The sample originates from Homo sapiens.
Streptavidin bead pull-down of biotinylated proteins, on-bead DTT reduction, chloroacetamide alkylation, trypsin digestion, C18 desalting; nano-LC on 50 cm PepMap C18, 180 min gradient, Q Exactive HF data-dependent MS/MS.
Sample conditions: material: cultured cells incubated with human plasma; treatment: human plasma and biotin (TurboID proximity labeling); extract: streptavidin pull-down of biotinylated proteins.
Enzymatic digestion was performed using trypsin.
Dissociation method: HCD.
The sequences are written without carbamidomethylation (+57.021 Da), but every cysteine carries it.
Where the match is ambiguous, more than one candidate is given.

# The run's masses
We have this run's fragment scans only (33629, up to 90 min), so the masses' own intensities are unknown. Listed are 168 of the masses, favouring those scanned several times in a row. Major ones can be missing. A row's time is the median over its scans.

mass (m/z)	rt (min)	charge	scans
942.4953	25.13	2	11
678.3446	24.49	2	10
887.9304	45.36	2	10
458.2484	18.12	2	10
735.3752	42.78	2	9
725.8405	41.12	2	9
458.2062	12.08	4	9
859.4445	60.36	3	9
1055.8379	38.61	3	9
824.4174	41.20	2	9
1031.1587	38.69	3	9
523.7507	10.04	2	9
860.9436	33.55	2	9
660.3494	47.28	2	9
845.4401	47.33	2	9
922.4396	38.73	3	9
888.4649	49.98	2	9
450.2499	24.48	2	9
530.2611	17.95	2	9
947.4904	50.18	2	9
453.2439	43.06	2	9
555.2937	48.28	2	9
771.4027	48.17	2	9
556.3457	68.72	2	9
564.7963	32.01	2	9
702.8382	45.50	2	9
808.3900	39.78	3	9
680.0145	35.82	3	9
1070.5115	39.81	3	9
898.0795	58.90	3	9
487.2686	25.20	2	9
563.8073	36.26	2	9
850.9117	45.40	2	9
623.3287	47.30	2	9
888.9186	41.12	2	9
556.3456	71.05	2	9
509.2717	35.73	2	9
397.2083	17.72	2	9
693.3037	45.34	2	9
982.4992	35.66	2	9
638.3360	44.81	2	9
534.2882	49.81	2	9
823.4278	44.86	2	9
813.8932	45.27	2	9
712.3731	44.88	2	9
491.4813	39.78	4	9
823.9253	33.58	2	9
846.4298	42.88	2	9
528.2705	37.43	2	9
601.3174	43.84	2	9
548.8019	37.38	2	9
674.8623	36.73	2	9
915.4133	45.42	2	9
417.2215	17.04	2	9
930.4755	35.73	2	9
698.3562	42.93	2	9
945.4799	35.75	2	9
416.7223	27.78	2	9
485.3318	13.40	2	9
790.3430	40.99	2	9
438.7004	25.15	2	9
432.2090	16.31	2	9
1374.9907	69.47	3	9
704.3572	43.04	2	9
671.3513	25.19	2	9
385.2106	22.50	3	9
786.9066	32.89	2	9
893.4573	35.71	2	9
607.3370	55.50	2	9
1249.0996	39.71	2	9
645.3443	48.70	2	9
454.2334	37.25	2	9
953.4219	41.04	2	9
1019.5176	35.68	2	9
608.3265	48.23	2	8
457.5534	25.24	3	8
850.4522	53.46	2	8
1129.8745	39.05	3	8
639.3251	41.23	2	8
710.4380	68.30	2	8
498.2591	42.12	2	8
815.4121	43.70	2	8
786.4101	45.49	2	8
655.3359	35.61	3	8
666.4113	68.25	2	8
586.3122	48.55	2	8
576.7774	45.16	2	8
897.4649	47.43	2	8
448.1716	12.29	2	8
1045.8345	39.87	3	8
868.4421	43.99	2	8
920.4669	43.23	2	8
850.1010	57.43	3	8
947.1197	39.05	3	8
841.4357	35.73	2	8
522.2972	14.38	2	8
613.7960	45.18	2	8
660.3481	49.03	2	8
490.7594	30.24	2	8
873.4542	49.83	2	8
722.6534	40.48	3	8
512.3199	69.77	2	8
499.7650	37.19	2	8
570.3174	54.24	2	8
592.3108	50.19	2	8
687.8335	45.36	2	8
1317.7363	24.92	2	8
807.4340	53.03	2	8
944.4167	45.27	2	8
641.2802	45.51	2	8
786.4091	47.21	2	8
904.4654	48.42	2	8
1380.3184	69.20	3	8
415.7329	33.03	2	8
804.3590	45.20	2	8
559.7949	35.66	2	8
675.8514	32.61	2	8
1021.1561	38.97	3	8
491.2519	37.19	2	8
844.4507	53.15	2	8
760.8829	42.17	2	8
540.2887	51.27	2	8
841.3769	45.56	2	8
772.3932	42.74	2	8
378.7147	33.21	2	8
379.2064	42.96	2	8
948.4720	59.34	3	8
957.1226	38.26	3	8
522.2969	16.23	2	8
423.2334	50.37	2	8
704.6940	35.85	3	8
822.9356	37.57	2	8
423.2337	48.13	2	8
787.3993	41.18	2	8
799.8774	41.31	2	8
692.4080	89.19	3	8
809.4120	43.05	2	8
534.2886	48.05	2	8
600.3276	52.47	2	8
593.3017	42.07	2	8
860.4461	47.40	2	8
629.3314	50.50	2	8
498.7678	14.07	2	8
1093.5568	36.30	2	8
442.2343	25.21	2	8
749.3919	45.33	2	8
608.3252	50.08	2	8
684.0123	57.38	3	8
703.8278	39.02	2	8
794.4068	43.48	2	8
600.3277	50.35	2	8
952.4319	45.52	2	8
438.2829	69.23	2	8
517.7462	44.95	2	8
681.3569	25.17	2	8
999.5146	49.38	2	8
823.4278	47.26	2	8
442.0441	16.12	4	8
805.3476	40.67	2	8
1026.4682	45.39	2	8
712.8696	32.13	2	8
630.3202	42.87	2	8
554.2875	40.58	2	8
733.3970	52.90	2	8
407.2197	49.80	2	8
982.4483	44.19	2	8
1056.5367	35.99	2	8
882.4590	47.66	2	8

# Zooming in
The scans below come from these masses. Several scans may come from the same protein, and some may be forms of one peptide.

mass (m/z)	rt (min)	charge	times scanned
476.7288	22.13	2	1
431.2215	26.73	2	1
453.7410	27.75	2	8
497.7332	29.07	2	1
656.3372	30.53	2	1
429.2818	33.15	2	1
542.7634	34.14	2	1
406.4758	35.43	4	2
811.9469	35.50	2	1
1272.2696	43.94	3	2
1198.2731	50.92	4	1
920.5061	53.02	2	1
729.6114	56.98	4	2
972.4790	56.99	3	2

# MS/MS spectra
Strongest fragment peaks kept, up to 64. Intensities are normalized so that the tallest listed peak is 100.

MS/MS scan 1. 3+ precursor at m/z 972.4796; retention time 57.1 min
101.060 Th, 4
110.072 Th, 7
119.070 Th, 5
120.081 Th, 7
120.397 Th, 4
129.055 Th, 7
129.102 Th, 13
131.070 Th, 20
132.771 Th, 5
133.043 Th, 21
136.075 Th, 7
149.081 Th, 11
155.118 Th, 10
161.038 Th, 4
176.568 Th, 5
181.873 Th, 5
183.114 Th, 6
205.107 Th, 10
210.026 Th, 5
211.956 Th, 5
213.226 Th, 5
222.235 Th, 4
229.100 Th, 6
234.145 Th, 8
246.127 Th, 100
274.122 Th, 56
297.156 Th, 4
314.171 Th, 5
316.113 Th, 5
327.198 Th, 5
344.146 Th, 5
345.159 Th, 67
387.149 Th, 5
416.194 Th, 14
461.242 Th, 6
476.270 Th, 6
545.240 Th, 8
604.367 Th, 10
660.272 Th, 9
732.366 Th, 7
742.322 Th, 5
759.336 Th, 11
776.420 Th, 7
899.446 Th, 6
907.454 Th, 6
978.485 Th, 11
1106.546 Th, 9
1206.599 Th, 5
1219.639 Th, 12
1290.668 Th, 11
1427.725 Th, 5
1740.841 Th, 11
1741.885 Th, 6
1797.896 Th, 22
Identified fragments: 234.145 [y2], 476.270 [y4], 604.367 [y5], 776.420 [y7], 907.454 [y8], 978.485 [y9], 1106.546 [y10], 1219.639 [y11], 1290.668 [y12], 1427.725 [y13], 1740.841 [y16], 1797.896 [y17], 899.446 [y17^2], 274.122 [b2], 345.159 [b3], 416.194 [b4], 545.240 [b5], 660.272 [b6], 759.336 [b7], 129.102 [y1-H2O], 133.043 [a1], 246.127 [a2], 314.171 [DVV internal], 316.113 [AED internal], 344.146 [EDV internal], 387.149 [AAED internal], 461.242 [DVVF internal], 110.072 [immonium H], 120.081 [immonium F]
Ranking:
* CLAAEDVVFIGPDTHAIQAMGDKIESK (almost certain, 99%)
From: Propionyl-CoA carboxylase alpha chain, mitochondrial (PCCA, P05165)

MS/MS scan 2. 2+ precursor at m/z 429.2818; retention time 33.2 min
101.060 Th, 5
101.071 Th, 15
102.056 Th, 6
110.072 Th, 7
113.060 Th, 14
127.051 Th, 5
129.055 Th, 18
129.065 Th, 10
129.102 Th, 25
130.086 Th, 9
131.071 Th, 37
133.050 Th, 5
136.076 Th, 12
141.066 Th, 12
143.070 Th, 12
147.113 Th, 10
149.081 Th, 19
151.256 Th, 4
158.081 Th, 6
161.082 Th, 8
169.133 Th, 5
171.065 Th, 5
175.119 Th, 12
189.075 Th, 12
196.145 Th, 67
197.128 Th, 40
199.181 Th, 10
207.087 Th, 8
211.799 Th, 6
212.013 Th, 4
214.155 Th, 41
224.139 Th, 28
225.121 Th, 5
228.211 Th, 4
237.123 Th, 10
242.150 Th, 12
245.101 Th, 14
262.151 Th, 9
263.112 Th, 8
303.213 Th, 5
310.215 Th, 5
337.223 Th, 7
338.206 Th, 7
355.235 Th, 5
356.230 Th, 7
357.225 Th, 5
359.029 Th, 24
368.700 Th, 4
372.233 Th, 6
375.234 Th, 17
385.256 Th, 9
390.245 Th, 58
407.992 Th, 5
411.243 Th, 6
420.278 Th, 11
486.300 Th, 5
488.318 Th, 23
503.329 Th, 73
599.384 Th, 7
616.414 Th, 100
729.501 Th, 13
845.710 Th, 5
Identified fragments: 147.113 [y1], 303.213 [y2], 390.245 [y3], 503.329 [y4], 616.414 [y5], 729.501 [y6], 242.150 [b2], 355.235 [b3], 356.230 [b6^2], 129.102 [y1-H2O], 130.086 [y1-NH3], 372.233 [y3-H2O], 486.300 [y4-NH3], 599.384 [y5-NH3], 224.139 [b2-H2O], 225.121 [b2-NH3], 337.223 [b3-H2O], 338.206 [b3-NH3], 101.071 [a1], 214.155 [a2], 420.278 [precursor-H2O^2], 357.225 [LSR internal]
Ranking:
* QLLLSRK (almost certain, 99%)
From: Methylcrotonoyl-CoA carboxylase subunit alpha, mitochondrial (MCCC1, Q96RQ3) (or a close relative)

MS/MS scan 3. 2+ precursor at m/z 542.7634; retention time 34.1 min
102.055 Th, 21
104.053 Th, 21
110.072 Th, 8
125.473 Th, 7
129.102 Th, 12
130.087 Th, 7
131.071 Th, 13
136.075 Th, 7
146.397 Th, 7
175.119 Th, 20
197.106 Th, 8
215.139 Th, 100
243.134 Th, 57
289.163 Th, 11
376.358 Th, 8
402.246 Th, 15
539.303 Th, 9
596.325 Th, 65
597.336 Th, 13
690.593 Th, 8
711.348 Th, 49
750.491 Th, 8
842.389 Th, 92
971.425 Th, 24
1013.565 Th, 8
Identified fragments: 175.119 [y1], 289.163 [y2], 402.246 [y3], 539.303 [y4], 596.325 [y5], 711.348 [y6], 842.389 [y7], 971.425 [y8], 243.134 [b2], 215.139 [a2], 102.055 [immonium E], 104.053 [immonium M], 110.072 [immonium H]
Ranking:
* LEMDGHLNR (almost certain, 99%)
From: 45 kDa calcium-binding protein (SDF4, Q9BRK5)

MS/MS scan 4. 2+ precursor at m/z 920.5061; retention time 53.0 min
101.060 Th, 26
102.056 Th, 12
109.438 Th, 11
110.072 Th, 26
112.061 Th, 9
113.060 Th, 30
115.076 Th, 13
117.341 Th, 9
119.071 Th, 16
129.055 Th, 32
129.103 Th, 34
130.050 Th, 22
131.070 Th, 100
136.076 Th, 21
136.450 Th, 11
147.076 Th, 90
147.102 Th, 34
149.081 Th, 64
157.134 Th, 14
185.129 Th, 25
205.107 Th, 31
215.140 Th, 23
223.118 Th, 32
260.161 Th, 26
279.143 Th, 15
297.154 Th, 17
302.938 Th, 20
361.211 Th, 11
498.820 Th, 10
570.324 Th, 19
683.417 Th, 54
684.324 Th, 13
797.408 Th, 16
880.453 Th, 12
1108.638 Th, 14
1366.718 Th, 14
Identified fragments: 147.076 [y1], 260.161 [y2], 361.211 [y3], 185.129 [b2], 570.324 [b6], 683.417 [b7], 1108.638 [b11], 1366.718 [b13], 130.050 [y1-NH3], 157.134 [a2], 684.324 [PLSQEE internal], 102.056 [immonium E]
Ranking:
* IAAGEKIPLSQEEITLQ (almost certain, 99%)
From: Methylcrotonoyl-CoA carboxylase subunit alpha, mitochondrial (MCCC1, Q96RQ3)

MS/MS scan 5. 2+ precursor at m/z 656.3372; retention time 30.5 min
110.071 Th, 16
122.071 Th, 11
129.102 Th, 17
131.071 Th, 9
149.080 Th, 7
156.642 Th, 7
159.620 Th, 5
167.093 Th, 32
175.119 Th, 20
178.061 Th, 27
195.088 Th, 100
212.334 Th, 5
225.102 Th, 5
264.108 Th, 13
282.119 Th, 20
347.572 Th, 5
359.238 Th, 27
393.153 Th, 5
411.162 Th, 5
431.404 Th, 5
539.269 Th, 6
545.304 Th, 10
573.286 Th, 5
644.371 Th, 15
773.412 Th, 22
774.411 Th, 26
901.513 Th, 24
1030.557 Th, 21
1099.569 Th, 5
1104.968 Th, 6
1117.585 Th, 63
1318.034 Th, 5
Identified fragments: 175.119 [y1], 359.238 [y3], 545.304 [y5], 644.371 [y6], 773.412 [y7], 901.513 [y8], 1030.557 [y9], 1117.585 [y10], 195.088 [b2], 282.119 [b3], 411.162 [b4], 1099.569 [y10-H2O], 264.108 [b3-H2O], 393.153 [b4-H2O], 167.093 [a2], 110.071 [immonium H]
Ranking:
* GHSEKEVADAIR (almost certain, 99%)
From: 45 kDa calcium-binding protein (SDF4, Q9BRK5)

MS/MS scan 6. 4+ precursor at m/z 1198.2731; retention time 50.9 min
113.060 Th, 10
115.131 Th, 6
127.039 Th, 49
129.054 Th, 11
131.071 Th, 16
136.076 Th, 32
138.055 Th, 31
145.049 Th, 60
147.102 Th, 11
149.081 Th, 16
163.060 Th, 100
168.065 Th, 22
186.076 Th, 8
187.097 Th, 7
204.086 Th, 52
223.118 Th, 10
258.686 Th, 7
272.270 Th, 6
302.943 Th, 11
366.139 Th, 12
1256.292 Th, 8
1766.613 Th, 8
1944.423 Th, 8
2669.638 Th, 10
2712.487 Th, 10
Identified fragments: none made
Ranking: unknown

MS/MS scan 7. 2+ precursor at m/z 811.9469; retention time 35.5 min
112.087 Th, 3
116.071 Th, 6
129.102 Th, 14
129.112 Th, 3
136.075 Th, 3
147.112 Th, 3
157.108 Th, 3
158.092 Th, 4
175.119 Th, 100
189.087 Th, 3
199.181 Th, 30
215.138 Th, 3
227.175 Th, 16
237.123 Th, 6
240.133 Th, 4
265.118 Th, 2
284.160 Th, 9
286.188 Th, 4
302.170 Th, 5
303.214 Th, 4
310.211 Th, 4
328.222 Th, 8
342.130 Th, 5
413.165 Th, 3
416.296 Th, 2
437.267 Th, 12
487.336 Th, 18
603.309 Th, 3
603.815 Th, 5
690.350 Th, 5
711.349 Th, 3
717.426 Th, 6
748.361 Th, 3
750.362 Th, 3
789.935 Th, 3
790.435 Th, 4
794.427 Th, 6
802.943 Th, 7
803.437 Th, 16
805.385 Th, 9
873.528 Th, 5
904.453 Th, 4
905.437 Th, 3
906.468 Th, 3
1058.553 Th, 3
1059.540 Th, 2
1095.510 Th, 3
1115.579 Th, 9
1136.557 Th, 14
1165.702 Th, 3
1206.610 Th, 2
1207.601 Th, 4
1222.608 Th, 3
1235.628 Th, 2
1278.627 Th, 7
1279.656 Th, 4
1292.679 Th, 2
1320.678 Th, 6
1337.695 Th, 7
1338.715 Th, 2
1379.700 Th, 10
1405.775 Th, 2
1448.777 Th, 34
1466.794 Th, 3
Identified fragments: 175.119 [y1], 303.214 [y2], 416.296 [y3], 487.336 [y4], 717.426 [y6], 873.528 [y7], 437.267 [y7^2], 227.175 [b2], 328.222 [b3], 750.362 [b7], 906.468 [b8], 1136.557 [b10], 1207.601 [b11], 1320.678 [b12], 1448.777 [b13], 157.108 [y1-H2O], 158.092 [y1-NH3], 286.188 [y2-NH3], 1058.553 [y9-NH3], 1115.579 [y10-NH3], 1379.700 [y12-NH3], 690.350 [y12-NH3^2], 310.211 [b3-H2O], 199.181 [a2], 1292.679 [a12], 802.943 [precursor-H2O^2], 803.437 [precursor-NH3^2], 215.138 [IT internal], 237.123 [TY-CO internal], 265.118 [TY internal], 112.087 [immonium R-NH3], 129.112 [immonium R], 136.075 [immonium Y]
Ranking:
* LITYGSDRTEALKR (almost certain, 99%)
From: Propionyl-CoA carboxylase alpha chain, mitochondrial (PCCA, P05165)

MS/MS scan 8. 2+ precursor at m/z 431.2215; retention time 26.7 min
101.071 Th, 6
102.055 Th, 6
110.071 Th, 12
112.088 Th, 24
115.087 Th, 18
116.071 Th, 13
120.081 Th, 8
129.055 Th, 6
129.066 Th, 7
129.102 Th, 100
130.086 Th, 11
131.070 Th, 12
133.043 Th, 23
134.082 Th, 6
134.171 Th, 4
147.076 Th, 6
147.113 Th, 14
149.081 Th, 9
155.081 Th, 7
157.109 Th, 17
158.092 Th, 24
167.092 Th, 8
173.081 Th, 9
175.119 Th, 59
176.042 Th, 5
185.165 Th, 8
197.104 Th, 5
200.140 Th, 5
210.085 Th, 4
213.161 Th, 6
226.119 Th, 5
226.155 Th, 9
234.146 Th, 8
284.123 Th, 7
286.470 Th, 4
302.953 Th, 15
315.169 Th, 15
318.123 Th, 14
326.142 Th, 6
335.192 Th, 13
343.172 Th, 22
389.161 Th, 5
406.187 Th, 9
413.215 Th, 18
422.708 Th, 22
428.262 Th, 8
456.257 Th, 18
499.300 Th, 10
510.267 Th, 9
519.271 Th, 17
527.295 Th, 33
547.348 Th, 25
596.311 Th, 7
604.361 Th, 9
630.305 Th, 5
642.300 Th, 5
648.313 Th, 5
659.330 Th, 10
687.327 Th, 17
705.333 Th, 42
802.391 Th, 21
Identified fragments: 175.119 [y1], 406.187 [y3], 519.271 [y4], 648.313 [y5], 705.333 [y6], 343.172 [b3], 456.257 [b4], 527.295 [b5], 687.327 [b6], 157.109 [y1-H2O], 158.092 [y1-NH3], 318.123 [y2-NH3], 389.161 [y3-NH3], 630.305 [y5-H2O], 197.104 [b2-NH3], 326.142 [b3-NH3], 510.267 [b5-NH3], 428.262 [a4], 499.300 [a5], 659.330 [a6], 422.708 [precursor-NH3^2], 102.055 [immonium E], 112.088 [immonium R-NH3], 133.043 [immonium C(cam)]
Ranking:
* RGEIACR (almost certain, 99%)
From: Propionyl-CoA carboxylase alpha chain, mitochondrial (PCCA, P05165) (or a close relative)

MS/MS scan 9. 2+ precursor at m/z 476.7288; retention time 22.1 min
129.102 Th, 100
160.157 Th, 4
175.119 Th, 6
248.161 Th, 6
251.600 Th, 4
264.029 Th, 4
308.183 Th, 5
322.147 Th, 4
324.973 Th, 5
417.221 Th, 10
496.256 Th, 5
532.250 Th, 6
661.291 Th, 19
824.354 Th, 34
Identified fragments: 175.119 [y1], 417.221 [y3], 532.250 [y4], 661.291 [y5], 824.354 [y6], 322.147 [y5-H2O^2]
Ranking:
* KYEDNQR (almost certain, 99%)
From: Laminin subunit beta-1 (LAMB1, P07942)

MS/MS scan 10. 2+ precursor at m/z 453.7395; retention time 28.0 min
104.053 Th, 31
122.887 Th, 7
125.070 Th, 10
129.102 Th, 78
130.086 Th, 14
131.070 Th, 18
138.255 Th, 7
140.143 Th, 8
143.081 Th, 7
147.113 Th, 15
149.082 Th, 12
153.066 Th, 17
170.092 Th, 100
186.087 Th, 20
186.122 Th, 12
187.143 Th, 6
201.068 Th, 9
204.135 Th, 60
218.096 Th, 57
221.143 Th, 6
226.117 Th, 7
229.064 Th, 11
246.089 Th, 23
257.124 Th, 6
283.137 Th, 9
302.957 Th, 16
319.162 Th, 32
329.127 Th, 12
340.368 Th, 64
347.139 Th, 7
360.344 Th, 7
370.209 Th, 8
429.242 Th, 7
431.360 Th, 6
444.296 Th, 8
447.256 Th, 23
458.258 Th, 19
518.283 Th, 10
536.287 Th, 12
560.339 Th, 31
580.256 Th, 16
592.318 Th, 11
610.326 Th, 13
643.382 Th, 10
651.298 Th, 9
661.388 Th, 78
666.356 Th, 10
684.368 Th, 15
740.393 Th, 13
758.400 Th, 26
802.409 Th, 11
Identified fragments: 147.113 [y1], 204.135 [y2], 319.162 [y3], 447.256 [y4], 560.339 [y5], 661.388 [y6], 246.089 [b2], 347.139 [b3], 129.102 [y1-H2O], 130.086 [y1-NH3], 186.122 [y2-H2O], 429.242 [y4-H2O], 643.382 [y6-H2O], 229.064 [b2-NH3], 329.127 [b3-H2O], 218.096 [a2], 458.258 [TLKD internal], 104.053 [immonium M]
Ranking:
* NMTLKDGK (almost certain, 99%)
From: Methylcrotonoyl-CoA carboxylase subunit alpha, mitochondrial (MCCC1, Q96RQ3)

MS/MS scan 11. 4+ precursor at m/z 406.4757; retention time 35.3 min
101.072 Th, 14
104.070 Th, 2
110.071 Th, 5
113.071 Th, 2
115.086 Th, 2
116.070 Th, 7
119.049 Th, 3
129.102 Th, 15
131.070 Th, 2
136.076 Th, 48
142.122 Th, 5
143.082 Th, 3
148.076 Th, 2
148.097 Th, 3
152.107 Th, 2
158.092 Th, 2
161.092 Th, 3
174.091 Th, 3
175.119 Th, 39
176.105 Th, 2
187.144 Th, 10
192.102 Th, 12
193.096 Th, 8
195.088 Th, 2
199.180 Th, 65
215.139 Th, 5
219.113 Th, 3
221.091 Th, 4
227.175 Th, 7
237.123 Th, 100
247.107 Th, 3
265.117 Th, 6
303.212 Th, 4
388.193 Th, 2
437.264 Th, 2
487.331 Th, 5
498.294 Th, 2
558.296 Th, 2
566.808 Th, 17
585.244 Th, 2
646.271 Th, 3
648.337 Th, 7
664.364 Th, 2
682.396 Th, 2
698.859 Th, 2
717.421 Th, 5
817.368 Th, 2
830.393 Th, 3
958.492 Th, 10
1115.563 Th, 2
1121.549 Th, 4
The same neutral mass as scan 7, at another charge and at about the same time. Shared peaks include that scan's b2, y1, y2, y4, y6 and y7^2.
Identified fragments: 175.119 [y1], 303.212 [y2], 487.331 [y4], 717.421 [y6], 437.264 [y7^2], 566.808 [y10^2], 648.337 [y11^2], 698.859 [y12^2], 227.175 [b2], 158.092 [y1-NH3], 1115.563 [y10-NH3], 558.296 [y10-NH3^2], 199.180 [a2], 187.144 [IT-CO internal], 193.096 [YG-CO internal], 215.139 [IT internal], 221.091 [YG internal], 237.123 [TY-CO internal], 247.107 [TY-H2O internal], 265.117 [TY internal], 136.076 [immonium Y]
Ranking:
* LITYGSDRTEALKR (almost certain, 99%)
From: Propionyl-CoA carboxylase alpha chain, mitochondrial (PCCA, P05165)

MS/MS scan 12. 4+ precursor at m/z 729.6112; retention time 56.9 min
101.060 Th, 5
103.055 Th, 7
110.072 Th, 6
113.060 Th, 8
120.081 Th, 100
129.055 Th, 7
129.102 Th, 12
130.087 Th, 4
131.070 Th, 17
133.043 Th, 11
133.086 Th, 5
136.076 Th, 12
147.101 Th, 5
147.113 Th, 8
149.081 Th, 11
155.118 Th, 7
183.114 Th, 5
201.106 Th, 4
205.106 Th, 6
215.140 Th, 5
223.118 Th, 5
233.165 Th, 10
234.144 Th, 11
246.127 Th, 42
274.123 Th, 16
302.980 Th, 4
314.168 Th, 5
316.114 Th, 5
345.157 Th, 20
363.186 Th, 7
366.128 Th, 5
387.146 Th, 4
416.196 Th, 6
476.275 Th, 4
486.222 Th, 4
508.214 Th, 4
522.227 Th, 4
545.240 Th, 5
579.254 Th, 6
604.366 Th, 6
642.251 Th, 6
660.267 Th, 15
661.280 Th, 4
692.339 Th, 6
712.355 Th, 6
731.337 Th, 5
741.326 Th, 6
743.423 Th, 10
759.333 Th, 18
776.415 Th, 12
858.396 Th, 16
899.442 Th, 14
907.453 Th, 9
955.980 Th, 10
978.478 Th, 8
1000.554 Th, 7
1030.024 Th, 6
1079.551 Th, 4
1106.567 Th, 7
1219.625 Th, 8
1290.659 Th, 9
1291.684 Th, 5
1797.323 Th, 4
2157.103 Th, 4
The same neutral mass as scan 1, at another charge and at about the same time. The peaks in common include scan 1's y5, y7, y8, y9, y10, y11, y12 and y17^2.
Identified fragments: 147.113 [y1], 234.144 [y2], 363.186 [y3], 476.275 [y4], 604.366 [y5], 776.415 [y7], 907.453 [y8], 978.478 [y9], 1106.567 [y10], 1219.625 [y11], 1290.659 [y12], 899.442 [y17^2], 955.980 [y18^2], 2157.103 [y20], 274.123 [b2], 345.157 [b3], 416.196 [b4], 545.240 [b5], 660.267 [b6], 759.333 [b7], 858.396 [b8], 129.102 [y1-H2O], 130.087 [y1-NH3], 642.251 [b6-H2O], 741.326 [b7-H2O], 133.043 [a1], 246.127 [a2], 731.337 [a7], 314.168 [DVV internal], 316.114 [AED internal], 522.227 [PDTHA internal], 110.072 [immonium H], 120.081 [immonium F]
Ranking:
* CLAAEDVVFIGPDTHAIQAMGDKIESK (almost certain, 99%)
From: Propionyl-CoA carboxylase alpha chain, mitochondrial (PCCA, P05165)

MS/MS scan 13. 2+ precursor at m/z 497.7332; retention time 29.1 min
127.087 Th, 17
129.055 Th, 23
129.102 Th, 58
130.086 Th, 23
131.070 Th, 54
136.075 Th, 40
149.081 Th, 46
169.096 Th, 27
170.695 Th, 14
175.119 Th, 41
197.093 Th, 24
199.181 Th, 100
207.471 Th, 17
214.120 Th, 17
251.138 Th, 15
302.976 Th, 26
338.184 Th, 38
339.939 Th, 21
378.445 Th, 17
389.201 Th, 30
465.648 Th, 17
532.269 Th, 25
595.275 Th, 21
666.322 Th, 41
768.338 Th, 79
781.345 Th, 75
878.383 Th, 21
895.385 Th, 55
Identified fragments: 175.119 [y1], 338.184 [y2], 595.275 [y4], 666.322 [y5], 781.345 [y6], 895.385 [y7], 214.120 [b2], 197.093 [b2-NH3], 136.075 [immonium Y]
Ranking:
* VNDAQEYR (almost certain, 99%)
From: Fetuin-B (FETUB, Q9UGM5)

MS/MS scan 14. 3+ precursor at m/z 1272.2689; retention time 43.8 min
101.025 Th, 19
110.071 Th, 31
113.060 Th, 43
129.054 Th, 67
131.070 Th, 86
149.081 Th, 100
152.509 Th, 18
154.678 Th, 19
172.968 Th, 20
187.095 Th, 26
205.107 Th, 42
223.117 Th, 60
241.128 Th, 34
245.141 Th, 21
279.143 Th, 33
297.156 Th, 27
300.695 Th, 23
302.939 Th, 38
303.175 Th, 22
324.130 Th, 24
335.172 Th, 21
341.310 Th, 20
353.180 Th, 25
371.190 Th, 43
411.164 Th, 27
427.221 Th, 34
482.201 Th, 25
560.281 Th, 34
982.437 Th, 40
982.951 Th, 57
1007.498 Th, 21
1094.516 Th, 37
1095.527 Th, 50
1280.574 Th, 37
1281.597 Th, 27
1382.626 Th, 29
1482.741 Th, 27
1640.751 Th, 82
Identified fragments: 303.175 [y2], 245.141 [y4^2], 560.281 [b5], 427.221 [b7^2], 110.071 [immonium H]
Ranking:
* FVDTPRHVEVQVFGDHHGN[+0.9840]AVYLFERDCSVQR (less likely, 30%)
* FVDTPRHVEVQVFGDHHGNAVYLFERDCSVQR via the M+1 peak (less likely, 15%)
* FVDTPRHVEVQ[+0.9840]VFGDHHGNAVYLFERDCSVQR (less likely, 15%)
The extra dalton could be deamidation or an isotope peak.
From: Methylcrotonoyl-CoA carboxylase subunit alpha, mitochondrial (MCCC1, Q96RQ3), if the peptide is right

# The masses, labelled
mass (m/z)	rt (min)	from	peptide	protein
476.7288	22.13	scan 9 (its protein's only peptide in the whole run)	KYEDNQR	LAMB1 (rests on one peptide)
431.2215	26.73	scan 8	RGEIACR	PCCA (or a close relative)
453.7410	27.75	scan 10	NMTLKDGK	MCCC1
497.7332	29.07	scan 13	VNDAQEYR	FETUB
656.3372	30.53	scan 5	GHSEKEVADAIR	SDF4
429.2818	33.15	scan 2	QLLLSRK	MCCC1 (or a close relative)
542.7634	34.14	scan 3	LEMDGHLNR	SDF4
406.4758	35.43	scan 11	LITYGSDRTEALKR	PCCA
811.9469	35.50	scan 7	LITYGSDRTEALKR	PCCA
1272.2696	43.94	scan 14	FVDTPRHVEVQVFGDHHGN[+0.9840]AVYLFERDCSVQR (only a guess)	MCCC1, if the peptide is right
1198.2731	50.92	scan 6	unassigned	-
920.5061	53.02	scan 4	IAAGEKIPLSQEEITLQ	MCCC1
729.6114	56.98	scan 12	CLAAEDVVFIGPDTHAIQAMGDKIESK	PCCA
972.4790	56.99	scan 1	CLAAEDVVFIGPDTHAIQAMGDKIESK	PCCA

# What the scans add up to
- Scans 1, 7, 8, 11 and 12: 3 peptides of Propionyl-CoA carboxylase alpha chain, mitochondrial (PCCA, P05165). These scans cover residues 71-77, 155-181 and 452-465 of its 728 residues. 1 of the peptides could also come from a close relative.
- Scans 2, 4 and 10: 3 peptides of Methylcrotonoyl-CoA carboxylase subunit alpha, mitochondrial (MCCC1, Q96RQ3). These scans cover residues 362-378, 495-501 and 552-559 of its 725 residues. 1 of the peptides could also come from a close relative. Scan 14 may belong here too.
- Scans 3 and 5: 2 peptides of 45 kDa calcium-binding protein (SDF4, Q9BRK5). These scans cover residues 67-75 and 171-182 of its 362 residues.